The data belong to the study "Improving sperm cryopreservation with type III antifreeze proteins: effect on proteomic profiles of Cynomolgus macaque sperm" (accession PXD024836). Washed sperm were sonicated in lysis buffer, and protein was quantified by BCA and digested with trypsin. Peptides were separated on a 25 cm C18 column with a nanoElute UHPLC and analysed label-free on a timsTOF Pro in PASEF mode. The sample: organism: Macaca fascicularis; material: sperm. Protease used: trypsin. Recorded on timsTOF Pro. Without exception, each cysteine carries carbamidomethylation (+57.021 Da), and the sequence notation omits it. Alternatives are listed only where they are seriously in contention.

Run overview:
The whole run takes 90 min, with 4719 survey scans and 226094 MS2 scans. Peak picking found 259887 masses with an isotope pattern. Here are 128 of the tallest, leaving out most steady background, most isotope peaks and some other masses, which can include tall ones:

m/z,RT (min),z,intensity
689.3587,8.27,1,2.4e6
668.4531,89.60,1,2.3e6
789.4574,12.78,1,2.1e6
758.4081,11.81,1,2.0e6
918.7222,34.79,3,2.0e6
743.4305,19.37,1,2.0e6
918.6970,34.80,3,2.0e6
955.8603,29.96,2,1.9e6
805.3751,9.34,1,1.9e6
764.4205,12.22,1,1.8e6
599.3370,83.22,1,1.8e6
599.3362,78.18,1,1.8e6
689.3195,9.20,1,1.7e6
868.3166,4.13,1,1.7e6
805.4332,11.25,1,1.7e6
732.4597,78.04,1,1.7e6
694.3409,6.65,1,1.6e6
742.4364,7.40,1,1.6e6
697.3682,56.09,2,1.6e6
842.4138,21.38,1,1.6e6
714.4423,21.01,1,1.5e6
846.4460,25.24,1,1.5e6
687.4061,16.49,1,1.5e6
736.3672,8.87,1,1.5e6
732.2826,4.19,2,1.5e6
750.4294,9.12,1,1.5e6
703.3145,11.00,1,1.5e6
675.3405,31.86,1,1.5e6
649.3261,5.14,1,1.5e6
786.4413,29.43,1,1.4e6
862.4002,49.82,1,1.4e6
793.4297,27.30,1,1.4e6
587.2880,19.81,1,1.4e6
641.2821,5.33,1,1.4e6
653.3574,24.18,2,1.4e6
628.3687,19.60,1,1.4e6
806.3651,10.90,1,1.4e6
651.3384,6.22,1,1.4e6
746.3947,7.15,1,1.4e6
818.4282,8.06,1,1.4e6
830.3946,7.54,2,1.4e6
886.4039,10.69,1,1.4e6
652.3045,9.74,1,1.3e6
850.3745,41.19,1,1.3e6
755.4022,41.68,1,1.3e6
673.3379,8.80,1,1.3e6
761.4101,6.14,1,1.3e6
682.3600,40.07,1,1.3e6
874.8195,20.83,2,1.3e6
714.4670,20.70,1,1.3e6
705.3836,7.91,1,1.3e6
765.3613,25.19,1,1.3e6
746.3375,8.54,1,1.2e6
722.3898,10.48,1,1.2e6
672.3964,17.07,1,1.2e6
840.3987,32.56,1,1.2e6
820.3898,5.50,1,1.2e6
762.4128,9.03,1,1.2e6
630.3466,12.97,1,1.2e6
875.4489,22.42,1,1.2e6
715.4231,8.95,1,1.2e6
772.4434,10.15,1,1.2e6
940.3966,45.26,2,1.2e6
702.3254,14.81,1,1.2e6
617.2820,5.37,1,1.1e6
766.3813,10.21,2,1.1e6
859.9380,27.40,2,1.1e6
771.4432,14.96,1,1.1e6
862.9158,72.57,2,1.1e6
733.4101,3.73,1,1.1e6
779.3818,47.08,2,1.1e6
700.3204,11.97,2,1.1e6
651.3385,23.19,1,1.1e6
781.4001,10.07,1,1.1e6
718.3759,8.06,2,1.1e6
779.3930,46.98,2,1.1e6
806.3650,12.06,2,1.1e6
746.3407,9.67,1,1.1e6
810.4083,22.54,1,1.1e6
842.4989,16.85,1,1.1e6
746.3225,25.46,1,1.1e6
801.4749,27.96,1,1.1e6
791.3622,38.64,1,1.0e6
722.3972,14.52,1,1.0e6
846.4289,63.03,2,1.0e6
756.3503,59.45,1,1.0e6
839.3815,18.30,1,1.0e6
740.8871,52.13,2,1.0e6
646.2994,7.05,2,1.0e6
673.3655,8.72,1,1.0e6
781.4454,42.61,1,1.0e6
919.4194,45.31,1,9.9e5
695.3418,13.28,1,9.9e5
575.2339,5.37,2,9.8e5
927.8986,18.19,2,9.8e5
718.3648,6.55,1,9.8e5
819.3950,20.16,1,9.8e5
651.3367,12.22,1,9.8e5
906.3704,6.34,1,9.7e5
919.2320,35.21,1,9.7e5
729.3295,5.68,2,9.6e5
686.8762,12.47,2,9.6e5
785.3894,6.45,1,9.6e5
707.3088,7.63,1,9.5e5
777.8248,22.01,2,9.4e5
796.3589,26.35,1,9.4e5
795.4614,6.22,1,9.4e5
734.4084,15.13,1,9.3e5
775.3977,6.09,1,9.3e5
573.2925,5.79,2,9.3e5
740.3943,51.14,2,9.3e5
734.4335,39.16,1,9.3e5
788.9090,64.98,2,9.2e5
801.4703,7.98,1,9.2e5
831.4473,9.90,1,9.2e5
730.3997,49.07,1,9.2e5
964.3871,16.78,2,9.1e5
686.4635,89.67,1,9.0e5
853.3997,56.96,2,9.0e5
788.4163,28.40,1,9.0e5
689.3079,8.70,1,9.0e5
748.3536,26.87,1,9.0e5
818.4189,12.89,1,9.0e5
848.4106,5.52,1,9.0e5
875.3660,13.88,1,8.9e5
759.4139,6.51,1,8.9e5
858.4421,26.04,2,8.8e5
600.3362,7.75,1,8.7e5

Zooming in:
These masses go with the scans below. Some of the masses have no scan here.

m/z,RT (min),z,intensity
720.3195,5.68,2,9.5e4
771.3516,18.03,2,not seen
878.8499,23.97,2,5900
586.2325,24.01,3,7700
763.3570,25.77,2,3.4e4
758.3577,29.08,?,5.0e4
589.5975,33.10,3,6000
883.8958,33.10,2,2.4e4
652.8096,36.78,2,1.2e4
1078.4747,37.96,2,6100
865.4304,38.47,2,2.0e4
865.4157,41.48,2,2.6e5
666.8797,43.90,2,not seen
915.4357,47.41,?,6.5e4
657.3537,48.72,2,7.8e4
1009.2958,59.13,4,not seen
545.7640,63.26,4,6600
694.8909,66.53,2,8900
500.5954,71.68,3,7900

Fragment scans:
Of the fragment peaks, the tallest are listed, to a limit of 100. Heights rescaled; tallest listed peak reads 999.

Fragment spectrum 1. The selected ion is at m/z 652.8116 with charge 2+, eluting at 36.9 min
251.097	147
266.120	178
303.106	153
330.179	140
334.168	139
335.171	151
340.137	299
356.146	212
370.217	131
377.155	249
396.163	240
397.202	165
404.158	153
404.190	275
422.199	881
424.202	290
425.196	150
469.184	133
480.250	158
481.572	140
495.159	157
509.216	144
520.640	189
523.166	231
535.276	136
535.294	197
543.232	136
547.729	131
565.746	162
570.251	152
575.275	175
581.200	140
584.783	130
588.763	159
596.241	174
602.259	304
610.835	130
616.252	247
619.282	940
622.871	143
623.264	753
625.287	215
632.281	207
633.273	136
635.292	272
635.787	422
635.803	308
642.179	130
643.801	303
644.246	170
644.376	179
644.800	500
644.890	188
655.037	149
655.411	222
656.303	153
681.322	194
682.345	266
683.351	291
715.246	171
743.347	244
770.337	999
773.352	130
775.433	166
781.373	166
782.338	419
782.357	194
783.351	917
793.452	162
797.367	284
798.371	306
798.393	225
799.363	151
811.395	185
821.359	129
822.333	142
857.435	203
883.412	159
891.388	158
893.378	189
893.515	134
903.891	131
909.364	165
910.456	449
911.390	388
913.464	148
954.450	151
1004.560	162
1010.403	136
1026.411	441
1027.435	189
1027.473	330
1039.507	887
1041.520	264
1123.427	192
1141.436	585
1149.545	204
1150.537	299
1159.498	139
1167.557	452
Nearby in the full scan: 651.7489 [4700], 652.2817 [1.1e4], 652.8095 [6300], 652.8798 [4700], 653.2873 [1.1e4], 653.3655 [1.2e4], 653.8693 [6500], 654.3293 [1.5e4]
Peak identities: 335.171: y3 +GMK, 422.199: y4 +S, 535.294: y5 +I, 682.345: y6 +F, 797.367: y7 +D, 910.456: y8 +L, 1039.507: y9 +E, 1167.557: y10 +Q, 266.120: b2 +HQ, 623.264: b5 +ELD, 770.337: b6 +F, 883.412: b7 +I, 1027.473: b9 +SG, 404.190: y4-H2O, 1149.545: y10-H2O, 1150.537: y10-NH3, 575.275: y10-H2O 2+, 377.155: b3-H2O, 643.801: precursor-H2O 2+
Match: HQELDFISGMK - confident

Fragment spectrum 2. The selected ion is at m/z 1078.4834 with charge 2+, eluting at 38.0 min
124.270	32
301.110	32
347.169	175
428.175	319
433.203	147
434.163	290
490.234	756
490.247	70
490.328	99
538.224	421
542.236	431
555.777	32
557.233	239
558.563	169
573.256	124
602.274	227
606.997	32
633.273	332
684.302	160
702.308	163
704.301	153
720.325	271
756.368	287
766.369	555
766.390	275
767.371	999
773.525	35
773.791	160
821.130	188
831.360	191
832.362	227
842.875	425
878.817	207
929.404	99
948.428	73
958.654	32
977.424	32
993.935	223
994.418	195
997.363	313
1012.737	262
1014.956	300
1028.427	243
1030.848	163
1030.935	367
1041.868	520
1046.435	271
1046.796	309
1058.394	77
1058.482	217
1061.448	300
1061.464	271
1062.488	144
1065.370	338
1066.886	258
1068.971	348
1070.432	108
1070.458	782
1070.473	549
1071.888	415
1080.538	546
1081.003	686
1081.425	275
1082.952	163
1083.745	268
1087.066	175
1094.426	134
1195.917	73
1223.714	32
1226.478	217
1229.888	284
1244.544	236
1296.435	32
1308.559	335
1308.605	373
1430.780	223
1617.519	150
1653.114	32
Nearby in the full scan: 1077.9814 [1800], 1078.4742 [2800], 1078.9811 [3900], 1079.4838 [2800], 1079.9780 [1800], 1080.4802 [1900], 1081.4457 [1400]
Peak identities: 490.234: y5, 766.390: y7 +YL, 1058.482: y9 +YE, 1308.559: y11 +YS, 573.256: b5, 720.325: b6 +F, 428.175: b4-NH3, 702.308: b6-H2O, 831.360: b7-NH3, 994.418: b8-NH3
Match: QTNTQFQYSYEYLGNSGR - probable

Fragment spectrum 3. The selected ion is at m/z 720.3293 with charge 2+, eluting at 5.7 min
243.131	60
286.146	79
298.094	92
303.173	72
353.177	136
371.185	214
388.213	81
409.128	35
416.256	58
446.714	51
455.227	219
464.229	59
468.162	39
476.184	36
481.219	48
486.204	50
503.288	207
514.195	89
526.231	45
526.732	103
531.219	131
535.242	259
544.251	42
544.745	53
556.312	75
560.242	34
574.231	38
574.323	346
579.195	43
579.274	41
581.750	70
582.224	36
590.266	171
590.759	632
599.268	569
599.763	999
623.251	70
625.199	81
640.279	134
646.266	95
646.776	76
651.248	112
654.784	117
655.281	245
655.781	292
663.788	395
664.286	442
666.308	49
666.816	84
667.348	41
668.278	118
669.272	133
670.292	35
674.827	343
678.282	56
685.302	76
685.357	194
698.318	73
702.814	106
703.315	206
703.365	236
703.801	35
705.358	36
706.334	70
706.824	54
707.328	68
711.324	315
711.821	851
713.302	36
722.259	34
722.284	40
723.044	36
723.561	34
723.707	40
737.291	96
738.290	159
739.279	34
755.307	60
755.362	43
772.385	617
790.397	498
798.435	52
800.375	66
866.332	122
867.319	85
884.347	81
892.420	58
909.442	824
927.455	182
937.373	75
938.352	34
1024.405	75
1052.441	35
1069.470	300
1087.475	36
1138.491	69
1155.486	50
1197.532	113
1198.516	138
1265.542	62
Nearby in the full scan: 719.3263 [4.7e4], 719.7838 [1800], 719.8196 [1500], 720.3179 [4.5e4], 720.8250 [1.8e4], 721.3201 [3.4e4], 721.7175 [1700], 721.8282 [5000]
Peak identities: none
Match: no peptide assigned

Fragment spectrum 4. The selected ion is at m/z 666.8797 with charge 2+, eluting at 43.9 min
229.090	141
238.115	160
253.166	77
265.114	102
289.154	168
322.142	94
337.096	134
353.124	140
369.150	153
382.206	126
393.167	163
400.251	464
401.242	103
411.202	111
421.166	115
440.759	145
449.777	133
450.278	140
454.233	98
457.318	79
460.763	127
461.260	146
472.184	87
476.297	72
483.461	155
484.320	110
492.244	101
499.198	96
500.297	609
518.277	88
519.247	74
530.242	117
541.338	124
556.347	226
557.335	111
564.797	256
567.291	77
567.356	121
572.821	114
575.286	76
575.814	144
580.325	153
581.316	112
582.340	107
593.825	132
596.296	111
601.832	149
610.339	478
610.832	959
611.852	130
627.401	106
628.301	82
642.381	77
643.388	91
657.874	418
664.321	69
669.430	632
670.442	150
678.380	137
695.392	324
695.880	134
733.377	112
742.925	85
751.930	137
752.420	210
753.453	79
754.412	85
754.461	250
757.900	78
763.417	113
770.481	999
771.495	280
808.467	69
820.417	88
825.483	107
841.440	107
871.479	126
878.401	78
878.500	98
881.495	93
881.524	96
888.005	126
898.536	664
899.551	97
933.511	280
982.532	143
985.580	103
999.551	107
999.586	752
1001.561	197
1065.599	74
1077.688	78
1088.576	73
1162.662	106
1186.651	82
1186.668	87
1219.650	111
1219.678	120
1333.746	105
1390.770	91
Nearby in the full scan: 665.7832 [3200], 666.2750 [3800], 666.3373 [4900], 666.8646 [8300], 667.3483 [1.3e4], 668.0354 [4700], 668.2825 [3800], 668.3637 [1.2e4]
Peak identities: 400.251: y4, 556.347: y5 +R, 669.430: y6 +L, 770.481: y7 +T, 898.536: y8 +Q, 449.777: y8 2+, 999.586: y9 +T, 500.297: y9 2+, 1162.662: y10 +Y, 1219.678: y11 +G, 610.339: y11 2+, 664.321: b6, 933.511: b8 +LR, 1186.651: b11 +PGV, 593.825: b11 2+, 753.453: y7-NH3, 881.524: y8-NH3, 440.759: y8-H2O 2+, 572.821: y10-H2O 2+, 601.832: y11-NH3 2+, 657.874: precursor-H2O 2+, 450.278: y8 2+ iso1
Match: LGYTQTLRPGVK - confident

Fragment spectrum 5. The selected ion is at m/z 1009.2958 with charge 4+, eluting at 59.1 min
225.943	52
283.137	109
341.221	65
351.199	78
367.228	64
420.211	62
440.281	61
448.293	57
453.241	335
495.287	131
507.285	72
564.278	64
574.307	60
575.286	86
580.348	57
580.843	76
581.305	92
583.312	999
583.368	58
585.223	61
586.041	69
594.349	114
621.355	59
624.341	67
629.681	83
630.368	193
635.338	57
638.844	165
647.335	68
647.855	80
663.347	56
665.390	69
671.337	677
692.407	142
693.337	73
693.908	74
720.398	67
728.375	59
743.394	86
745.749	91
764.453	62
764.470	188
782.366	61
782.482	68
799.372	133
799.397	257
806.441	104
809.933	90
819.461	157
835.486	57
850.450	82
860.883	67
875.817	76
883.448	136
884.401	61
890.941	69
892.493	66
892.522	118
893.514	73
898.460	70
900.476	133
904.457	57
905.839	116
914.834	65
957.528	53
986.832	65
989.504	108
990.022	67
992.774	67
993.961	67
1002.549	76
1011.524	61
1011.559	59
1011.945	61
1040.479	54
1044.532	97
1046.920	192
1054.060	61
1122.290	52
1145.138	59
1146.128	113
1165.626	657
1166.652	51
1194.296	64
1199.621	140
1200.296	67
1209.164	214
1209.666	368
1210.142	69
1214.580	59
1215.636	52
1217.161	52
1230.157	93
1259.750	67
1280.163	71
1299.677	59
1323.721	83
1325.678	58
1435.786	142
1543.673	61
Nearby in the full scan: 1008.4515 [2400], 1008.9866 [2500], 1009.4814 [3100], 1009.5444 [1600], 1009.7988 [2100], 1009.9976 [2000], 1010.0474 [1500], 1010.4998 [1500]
Peak identities: 671.337: y6, 799.397: y7 +Q, 898.460: y8 +V, 1011.559: y9 +L, 1165.626: y11 +PG, 583.312: y11 2+, 647.335: y12 2+ +Q, 883.448: y26 3+, 440.281: b4, 594.349: b6 +PG, 665.390: b7 +A, 764.470: b8 +V, 892.522: b9 +Q, 1145.138: b23 2+, 1209.164: b24 2+ +Q, 782.366: y7-NH3, 574.307: y11-H2O 2+, 638.844: y12-NH3 2+, 283.137: int(QPG), 367.228: int(PGLV), 453.241: int(PGAVQ), 495.287: int(PGLVQ), 1209.666: b24 2+ iso1
Match: VLVQPGAVQPGLVQPGVDQHGLVQPGAVQPGLVQPGVDQR - probable

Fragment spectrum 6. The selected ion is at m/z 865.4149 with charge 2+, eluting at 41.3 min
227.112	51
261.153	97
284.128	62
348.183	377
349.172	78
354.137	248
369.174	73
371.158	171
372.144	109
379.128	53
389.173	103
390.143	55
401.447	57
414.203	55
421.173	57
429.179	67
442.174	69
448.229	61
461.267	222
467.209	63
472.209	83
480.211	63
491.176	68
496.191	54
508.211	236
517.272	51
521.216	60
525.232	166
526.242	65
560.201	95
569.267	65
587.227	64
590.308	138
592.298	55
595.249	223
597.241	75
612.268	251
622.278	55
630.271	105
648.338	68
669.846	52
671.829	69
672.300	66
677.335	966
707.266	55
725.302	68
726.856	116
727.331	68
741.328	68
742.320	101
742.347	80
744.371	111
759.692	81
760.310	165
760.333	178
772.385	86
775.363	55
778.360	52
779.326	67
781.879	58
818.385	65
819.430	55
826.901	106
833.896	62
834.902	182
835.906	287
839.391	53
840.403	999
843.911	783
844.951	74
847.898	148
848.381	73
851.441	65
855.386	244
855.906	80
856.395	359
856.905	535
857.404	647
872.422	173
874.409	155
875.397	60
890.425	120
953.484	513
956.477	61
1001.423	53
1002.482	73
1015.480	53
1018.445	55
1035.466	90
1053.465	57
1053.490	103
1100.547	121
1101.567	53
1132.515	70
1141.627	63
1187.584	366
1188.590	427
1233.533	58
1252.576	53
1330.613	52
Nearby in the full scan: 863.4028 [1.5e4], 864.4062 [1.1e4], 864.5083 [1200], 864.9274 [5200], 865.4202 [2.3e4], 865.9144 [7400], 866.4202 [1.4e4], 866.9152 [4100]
Peak identities: 261.153: y2 +NK, 348.183: y3 +S, 461.267: y4 +L, 590.308: y5 +E, 677.335: y6 +S, 840.403: y7 +Y, 953.484: y8 +L, 1100.547: y9 +F, 1187.584: y10 +S, 772.385: y13 2+ +GQK[Carbamyl], 372.144: b4, 630.271: b6 +K[Carbamyl]S, 389.173: b7 2+ +F, 890.425: b8 +L, 1053.490: b9 +Y, 354.137: b4-H2O, 525.232: b5-H2O, 612.268: b6-H2O, 760.310: b7-NH3, 872.422: b8-H2O, 1035.466: b9-H2O, 856.395: precursor-H2O 2+, 856.905: precursor-NH3 2+, 414.203: int(GGQK[Carbamyl]), 857.404: precursor-NH3 2+ iso1, 1188.590: y10 iso1
Match: EGGQK[Carbamyl]SFLYSELSNK - probable

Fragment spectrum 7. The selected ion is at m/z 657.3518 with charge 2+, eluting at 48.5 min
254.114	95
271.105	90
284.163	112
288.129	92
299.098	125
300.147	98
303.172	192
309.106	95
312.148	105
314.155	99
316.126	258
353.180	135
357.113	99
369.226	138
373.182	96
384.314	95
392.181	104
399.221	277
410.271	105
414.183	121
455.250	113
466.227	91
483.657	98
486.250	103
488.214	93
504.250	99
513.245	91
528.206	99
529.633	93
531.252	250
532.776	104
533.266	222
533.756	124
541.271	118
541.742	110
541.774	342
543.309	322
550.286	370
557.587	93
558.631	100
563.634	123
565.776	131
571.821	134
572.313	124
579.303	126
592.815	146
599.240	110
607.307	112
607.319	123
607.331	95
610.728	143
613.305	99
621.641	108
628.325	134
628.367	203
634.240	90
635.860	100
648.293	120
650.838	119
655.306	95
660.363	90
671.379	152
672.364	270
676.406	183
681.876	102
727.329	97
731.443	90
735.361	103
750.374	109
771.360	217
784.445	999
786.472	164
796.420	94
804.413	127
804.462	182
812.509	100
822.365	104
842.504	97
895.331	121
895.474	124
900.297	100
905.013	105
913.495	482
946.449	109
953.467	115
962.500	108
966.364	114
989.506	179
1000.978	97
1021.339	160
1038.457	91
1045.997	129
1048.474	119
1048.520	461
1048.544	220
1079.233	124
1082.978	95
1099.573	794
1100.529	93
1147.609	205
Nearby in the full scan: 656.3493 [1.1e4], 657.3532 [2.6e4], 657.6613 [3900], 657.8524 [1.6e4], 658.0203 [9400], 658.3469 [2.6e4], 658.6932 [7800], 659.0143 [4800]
Peak identities: none
Match: not identified

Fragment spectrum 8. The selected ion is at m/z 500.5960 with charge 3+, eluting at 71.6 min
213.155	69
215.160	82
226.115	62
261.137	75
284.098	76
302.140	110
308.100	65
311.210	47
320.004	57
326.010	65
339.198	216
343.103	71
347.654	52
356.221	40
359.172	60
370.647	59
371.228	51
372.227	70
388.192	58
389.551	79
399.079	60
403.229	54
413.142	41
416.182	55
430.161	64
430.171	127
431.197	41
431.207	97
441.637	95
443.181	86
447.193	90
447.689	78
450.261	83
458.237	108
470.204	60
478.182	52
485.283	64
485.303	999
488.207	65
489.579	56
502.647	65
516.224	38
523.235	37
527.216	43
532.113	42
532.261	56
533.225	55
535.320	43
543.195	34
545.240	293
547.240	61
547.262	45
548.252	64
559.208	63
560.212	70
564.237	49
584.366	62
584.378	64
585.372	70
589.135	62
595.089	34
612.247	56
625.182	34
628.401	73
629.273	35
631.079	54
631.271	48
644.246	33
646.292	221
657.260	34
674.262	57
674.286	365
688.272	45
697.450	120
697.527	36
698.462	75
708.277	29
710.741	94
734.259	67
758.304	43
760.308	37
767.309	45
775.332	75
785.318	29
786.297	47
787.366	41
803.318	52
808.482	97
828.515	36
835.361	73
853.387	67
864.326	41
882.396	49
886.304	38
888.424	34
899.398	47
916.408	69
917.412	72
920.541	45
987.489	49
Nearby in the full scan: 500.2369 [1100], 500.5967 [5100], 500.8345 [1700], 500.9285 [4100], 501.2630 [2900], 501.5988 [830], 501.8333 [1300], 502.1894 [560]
Peak identities: 485.303: y4, 584.378: y5 +V, 697.450: y6 +I, 431.207: b3 +PFW, 545.240: b4 +N, 674.286: b5 +E, 803.318: b6 +E, 916.408: b7 +I, 371.228: y3-NH3, 808.482: y7-H2O, 657.260: b5-NH3, 785.318: b6-H2O, 786.297: b6-NH3, 899.398: b7-NH3, 646.292: a5, 775.332: a6, 339.198: int(PQI), 430.171: int(WNE), 559.208: int(WNEE), 917.412: b7 iso1
Match: PFWNEEIVPQIK - confident

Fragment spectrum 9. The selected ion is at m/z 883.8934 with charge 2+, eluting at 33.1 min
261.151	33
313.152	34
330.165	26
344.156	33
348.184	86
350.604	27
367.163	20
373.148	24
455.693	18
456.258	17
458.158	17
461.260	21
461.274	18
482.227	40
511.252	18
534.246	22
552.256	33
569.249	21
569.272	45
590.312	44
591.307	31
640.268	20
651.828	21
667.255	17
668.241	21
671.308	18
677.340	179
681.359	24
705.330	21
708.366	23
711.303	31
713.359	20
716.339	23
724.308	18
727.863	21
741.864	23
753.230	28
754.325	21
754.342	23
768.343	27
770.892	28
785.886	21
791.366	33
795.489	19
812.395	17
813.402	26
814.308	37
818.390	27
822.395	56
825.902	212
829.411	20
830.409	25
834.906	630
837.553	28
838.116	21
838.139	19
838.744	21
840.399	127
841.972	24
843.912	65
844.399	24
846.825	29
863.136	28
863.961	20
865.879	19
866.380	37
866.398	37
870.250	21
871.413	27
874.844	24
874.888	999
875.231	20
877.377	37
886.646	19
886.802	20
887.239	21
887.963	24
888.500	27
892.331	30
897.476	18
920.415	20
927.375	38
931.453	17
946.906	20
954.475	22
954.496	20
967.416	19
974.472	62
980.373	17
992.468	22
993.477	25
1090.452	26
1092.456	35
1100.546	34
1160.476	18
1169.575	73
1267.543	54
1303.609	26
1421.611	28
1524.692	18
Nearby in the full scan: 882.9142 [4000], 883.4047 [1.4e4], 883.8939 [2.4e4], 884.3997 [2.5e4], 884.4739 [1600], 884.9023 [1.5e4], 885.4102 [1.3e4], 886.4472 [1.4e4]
Relative to scan 6, the neutral mass is about 36.96 Da heavier. The peaks in common include that scan's y2, y3, y4, y5, y6, y7 and y9. Moved by the same mass: that scan's b8 to 927.375, b9 to 1090.452.
Peak identities: 261.151: y2 +NK, 348.184: y3 +S, 461.274: y4 +L, 590.312: y5 +E, 677.340: y6 +S, 840.399: y7 +Y, 1100.546: y9 +FL, 1267.543: y10 +S[Phospho], 667.255: b6, 814.308: b7 +F, 927.375: b8 +L, 1090.452: b9 +Y, 822.395: y7-H2O, 1169.575: y10-H3PO4, 713.359: y12-H3PO4 2+, 741.864: y13-H3PO4 2+, 482.227: b5-H2O, 569.272: b6-H3PO4, 716.339: b7-H3PO4, 829.411: b8-H3PO4, 455.693: b8-NH3 2+, 992.468: b9-H3PO4, 1160.476: b10-NH3, 834.906: precursor-H3PO4 2+, 874.888: precursor-H2O 2+, 330.165: int(SEL), 511.252: int(FLYS), 993.477: b9-H3PO4 iso1
Match: EGGQKS[Phospho]FLYSELSNK - confident

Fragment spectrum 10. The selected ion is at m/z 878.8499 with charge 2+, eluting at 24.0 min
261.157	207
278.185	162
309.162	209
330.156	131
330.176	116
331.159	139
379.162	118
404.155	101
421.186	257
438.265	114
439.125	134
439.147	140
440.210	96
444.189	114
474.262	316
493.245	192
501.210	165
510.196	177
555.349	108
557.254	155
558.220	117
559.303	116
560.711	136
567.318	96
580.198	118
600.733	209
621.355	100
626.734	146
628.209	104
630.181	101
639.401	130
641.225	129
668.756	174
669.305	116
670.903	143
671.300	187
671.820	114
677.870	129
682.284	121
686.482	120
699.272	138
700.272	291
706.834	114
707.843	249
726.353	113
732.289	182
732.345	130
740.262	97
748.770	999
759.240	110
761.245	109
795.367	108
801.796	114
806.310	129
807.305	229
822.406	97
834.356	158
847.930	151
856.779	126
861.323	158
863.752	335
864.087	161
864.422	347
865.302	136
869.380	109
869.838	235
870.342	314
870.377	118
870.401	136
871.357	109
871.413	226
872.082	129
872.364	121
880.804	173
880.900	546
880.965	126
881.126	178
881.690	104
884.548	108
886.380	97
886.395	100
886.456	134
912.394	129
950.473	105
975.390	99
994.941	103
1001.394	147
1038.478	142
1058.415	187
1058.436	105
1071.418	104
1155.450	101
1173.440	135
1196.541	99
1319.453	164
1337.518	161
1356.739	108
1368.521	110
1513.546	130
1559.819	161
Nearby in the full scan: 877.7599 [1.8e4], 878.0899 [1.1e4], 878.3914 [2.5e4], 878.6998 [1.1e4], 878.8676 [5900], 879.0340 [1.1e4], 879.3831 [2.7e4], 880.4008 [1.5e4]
Peak identities: 474.262: y4, 726.353: y6 +HD, 886.380: y7 +C, 1001.394: y8 +D, 501.210: y8 2+, 1058.436: y9 +G, 1173.440: y10 +D, 668.756: y11 2+ +Y, 748.770: y12 2+ +C, 261.157: b2 +FI, 421.186: b3 +C, 699.272: b5 +YD, 1155.450: y10-H2O, 740.262: y12-NH3 2+, 869.838: precursor-H2O 2+, 870.342: precursor-NH3 2+, 439.125: int(CYD)
Match: FICYDGDCHDLDAR - confident

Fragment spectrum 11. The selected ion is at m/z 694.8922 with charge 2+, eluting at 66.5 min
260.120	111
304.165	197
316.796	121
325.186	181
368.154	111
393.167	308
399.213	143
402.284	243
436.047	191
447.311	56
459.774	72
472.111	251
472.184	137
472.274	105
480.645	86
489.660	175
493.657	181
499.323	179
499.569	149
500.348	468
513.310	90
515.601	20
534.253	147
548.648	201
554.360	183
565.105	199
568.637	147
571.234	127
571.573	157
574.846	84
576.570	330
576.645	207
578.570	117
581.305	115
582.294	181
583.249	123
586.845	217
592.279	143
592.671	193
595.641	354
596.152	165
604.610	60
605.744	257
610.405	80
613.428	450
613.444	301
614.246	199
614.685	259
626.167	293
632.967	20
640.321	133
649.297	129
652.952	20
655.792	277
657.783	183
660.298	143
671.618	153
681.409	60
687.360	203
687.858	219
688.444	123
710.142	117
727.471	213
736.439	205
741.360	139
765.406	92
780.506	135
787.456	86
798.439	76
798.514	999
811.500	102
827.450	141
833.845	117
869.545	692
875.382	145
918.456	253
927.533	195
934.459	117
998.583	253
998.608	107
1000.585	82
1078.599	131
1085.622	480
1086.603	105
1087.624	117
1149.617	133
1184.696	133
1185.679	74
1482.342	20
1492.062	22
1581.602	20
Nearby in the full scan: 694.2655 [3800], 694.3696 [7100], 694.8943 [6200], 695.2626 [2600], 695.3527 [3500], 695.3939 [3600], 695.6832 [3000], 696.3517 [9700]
Peak identities: 500.348: y4, 613.444: y5 +L, 727.471: y6 +N, 798.514: y7 +A, 869.545: y8 +A, 998.608: y9 +E, 1085.622: y10 +S, 1184.696: y11 +V, 304.165: b3 +GFV
Match: GFVSEAANLVLLR - confident

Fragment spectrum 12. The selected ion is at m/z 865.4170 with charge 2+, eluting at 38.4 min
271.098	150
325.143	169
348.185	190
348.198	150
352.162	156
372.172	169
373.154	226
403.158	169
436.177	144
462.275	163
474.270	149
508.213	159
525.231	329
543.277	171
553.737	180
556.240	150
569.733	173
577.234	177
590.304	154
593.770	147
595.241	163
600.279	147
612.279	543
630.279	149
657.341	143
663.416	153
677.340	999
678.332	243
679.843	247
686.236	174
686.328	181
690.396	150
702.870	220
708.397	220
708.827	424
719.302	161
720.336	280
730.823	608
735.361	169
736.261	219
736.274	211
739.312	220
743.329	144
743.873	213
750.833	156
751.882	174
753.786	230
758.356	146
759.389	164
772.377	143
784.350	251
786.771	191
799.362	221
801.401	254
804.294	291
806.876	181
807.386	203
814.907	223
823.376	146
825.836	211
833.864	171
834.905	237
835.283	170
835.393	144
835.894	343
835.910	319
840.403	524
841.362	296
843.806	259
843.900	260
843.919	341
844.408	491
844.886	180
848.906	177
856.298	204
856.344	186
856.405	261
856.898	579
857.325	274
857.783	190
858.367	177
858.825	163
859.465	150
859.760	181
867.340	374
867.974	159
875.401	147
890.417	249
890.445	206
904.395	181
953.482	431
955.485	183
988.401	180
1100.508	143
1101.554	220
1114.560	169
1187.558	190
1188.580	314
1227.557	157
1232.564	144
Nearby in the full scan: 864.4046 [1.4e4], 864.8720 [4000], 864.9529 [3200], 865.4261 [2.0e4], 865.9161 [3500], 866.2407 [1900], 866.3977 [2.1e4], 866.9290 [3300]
Same precursor as scan 6, but 3 min earlier. The peaks in common include scan 6's b6, y3, y5, y6, y7, y8 and y13 2+.
Peak identities: 348.185: y3 +SNK, 590.304: y5 +EL, 677.340: y6 +S, 840.403: y7 +Y, 953.482: y8 +L, 679.843: y11 2+ +K[Carbamyl]SF, 743.873: y12 2+ +Q, 772.377: y13 2+ +G, 630.279: b6, 890.445: b8 +FL, 823.376: y7-NH3, 735.361: y12-NH3 2+, 525.231: b5-H2O, 612.279: b6-H2O, 856.405: precursor-H2O 2+, 856.898: precursor-NH3 2+
Match: EGGQK[Carbamyl]SFLYSELSNK - probable

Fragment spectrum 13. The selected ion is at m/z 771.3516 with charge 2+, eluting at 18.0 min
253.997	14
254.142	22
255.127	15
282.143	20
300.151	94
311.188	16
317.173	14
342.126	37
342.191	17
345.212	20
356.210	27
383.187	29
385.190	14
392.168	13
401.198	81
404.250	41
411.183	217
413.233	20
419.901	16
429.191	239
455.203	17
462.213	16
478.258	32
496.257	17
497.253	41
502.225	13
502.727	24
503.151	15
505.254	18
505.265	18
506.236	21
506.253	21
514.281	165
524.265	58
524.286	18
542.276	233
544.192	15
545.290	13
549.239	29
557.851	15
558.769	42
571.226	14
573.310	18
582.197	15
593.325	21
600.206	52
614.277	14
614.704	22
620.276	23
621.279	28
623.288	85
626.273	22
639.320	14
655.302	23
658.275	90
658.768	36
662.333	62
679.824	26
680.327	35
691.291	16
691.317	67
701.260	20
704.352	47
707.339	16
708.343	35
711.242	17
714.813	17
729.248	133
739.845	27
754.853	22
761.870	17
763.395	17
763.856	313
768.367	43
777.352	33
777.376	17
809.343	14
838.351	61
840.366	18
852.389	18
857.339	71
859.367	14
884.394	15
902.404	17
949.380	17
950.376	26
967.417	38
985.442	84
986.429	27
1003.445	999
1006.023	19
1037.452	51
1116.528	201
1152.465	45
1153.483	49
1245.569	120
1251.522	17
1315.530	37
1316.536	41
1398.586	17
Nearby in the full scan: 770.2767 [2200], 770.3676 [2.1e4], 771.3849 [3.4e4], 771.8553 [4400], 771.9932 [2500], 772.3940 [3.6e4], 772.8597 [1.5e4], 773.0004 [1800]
Peak identities: 462.213: y4, 549.239: y5 +S, 620.276: y6 +A, 691.317: y7 +A, 838.351: y8 +M[Oxidation], 1037.452: y10 +AQ, 1152.465: y11 +D, 1315.530: y12 +Y, 658.275: y12 2+, 714.813: y13 2+ +L, 505.265: b4, 704.352: b6 +AQ, 902.404: y9-CH4SO, 949.380: y9-NH3, 626.273: y12-CH4SO 2+, 1316.536: y12 iso1
Match: ILYDAQM[Oxidation]AASEEGK - probable

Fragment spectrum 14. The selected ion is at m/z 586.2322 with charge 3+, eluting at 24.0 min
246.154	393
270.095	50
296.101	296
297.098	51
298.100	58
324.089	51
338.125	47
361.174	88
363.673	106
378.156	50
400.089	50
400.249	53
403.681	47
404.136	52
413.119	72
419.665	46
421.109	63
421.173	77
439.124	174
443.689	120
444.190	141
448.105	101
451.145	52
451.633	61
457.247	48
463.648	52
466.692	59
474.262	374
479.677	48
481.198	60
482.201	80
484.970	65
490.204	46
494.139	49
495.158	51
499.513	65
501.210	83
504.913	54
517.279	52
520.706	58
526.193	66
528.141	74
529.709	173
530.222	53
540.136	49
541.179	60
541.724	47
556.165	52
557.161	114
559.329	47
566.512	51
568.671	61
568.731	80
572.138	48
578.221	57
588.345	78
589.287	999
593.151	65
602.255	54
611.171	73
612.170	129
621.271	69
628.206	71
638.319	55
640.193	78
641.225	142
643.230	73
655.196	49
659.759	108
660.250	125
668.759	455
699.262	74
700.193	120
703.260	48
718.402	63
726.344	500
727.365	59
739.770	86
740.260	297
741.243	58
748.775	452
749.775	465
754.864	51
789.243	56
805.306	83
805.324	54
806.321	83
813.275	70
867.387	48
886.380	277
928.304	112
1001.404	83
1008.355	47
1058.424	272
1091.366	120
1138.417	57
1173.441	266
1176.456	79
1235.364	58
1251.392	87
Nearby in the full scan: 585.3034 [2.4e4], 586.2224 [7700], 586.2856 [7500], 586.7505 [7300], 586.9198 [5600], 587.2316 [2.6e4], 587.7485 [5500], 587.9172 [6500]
Same neutral mass as scan 10, in a different charge state and at about the same time. The peaks in common include that scan's y6, y7, y8, y8 2+, y9, y10, y11 2+ and y12 2+.
Peak identities: 246.154: y2 +AR, 361.174: y3 +D, 474.262: y4 +L, 589.287: y5 +D, 726.344: y6 +H, 363.673: y6 2+, 886.380: y7 +C, 443.689: y7 2+, 1001.404: y8 +D, 501.210: y8 2+, 1058.424: y9 +G, 529.709: y9 2+, 1173.441: y10 +D, 668.759: y11 2+ +Y, 748.775: y12 2+ +C, 805.324: y13 2+ +I, 699.262: b5, 520.706: y9-H2O 2+, 578.221: y10-H2O 2+, 659.759: y11-H2O 2+, 660.250: y11-NH3 2+, 739.770: y12-H2O 2+, 740.260: y12-NH3 2+, 413.119: int(DCH), 439.124: int(CYD), 451.145: int(YDGD), 481.198: int(HDLD)
Match: FICYDGDCHDLDAR - confident

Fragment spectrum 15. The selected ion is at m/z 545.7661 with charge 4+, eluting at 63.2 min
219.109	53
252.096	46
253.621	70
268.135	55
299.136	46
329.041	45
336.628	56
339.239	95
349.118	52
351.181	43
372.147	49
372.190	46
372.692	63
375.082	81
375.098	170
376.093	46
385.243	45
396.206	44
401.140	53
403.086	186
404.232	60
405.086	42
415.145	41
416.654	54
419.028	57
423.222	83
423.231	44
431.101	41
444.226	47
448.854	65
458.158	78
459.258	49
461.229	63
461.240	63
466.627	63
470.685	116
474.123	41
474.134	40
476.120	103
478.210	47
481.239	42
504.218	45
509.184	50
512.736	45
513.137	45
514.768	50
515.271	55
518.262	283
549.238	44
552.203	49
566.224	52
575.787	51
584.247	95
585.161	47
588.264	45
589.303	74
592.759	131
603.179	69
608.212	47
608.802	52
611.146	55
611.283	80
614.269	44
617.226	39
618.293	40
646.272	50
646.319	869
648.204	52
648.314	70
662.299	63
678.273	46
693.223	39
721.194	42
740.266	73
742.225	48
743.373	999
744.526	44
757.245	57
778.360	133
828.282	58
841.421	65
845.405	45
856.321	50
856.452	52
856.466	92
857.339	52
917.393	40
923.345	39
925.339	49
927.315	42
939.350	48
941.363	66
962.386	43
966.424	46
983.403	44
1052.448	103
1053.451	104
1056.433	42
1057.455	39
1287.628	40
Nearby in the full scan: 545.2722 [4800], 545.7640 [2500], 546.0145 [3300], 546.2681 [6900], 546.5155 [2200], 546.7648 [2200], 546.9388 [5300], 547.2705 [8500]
Peak identities: none
Match: unknown

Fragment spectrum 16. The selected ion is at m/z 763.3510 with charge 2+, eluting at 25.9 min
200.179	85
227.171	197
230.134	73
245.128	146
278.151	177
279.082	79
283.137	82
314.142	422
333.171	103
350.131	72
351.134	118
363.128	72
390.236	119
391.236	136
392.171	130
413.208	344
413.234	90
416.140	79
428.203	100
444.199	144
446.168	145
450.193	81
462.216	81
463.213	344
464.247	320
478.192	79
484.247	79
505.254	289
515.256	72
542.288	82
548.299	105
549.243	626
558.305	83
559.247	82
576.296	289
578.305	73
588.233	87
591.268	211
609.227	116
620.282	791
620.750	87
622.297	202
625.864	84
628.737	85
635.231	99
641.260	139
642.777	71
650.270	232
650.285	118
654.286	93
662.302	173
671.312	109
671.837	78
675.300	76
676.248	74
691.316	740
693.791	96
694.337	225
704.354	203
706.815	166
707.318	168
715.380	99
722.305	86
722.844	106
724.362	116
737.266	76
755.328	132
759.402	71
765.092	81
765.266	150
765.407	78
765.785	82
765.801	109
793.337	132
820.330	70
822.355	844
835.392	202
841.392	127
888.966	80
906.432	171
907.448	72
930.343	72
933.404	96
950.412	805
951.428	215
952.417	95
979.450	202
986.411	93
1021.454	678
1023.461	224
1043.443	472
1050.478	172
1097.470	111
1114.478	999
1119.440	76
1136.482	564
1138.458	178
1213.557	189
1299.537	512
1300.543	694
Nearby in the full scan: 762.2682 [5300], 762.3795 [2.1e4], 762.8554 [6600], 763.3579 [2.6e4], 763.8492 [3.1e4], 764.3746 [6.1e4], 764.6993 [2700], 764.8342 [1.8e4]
Compared with scan 13, the neutral mass is about 16.00 Da lighter. Shared peaks include that scan's b4, b6, y4, y5, y6 and y7. Moved by the same mass, divided by the ion's charge: scan 13's y8 to 822.355, y10 to 1021.454, y11 to 1136.482, y12 to 1299.537, y12 2+ to 650.285.
Peak identities: 333.171: y3 +EGK, 462.216: y4 +E, 549.243: y5 +S, 620.282: y6 +A, 691.316: y7 +A, 822.355: y8 +M, 950.412: y9 +Q, 1021.454: y10 +A, 1136.482: y11 +D, 1299.537: y12 +Y, 650.285: y12 2+, 706.815: y13 2+ +L, 227.171: b2 +IL, 390.236: b3 +Y, 505.254: b4 +D, 576.296: b5 +A, 704.354: b6 +Q, 835.392: b7 +M, 906.432: b8 +A, 444.199: y4-H2O, 933.404: y9-NH3, 1119.440: y11-NH3, 641.260: y12-H2O 2+, 548.299: a5, 350.131: int(YDA), 446.168: int(DAQM), 463.213: int(LYDA), 478.192: int(YDAQ), 707.318: y13 2+ iso1, 1300.543: y12 iso1
Match: ILYDAQMAASEEGK - confident

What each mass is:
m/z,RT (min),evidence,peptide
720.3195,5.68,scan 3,unassigned
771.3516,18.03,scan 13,ILYDAQM[Oxidation]AASEEGK
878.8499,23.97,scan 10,FICYDGDCHDLDAR
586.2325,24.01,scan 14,FICYDGDCHDLDAR
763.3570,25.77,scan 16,ILYDAQMAASEEGK
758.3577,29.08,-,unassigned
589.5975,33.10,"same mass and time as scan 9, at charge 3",EGGQKS[Phospho]FLYSELSNK
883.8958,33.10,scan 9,EGGQKS[Phospho]FLYSELSNK
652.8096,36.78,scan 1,HQELDFISGMK
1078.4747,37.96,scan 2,QTNTQFQYSYEYLGNSGR
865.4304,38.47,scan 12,EGGQK[Carbamyl]SFLYSELSNK
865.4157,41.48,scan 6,EGGQK[Carbamyl]SFLYSELSNK
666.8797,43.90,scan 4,LGYTQTLRPGVK
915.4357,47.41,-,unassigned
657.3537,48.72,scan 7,unassigned
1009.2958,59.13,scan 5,VLVQPGAVQPGLVQPGVDQHGLVQPGAVQPGLVQPGVDQR
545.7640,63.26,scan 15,unassigned
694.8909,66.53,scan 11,GFVSEAANLVLLR
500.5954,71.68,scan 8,PFWNEEIVPQIK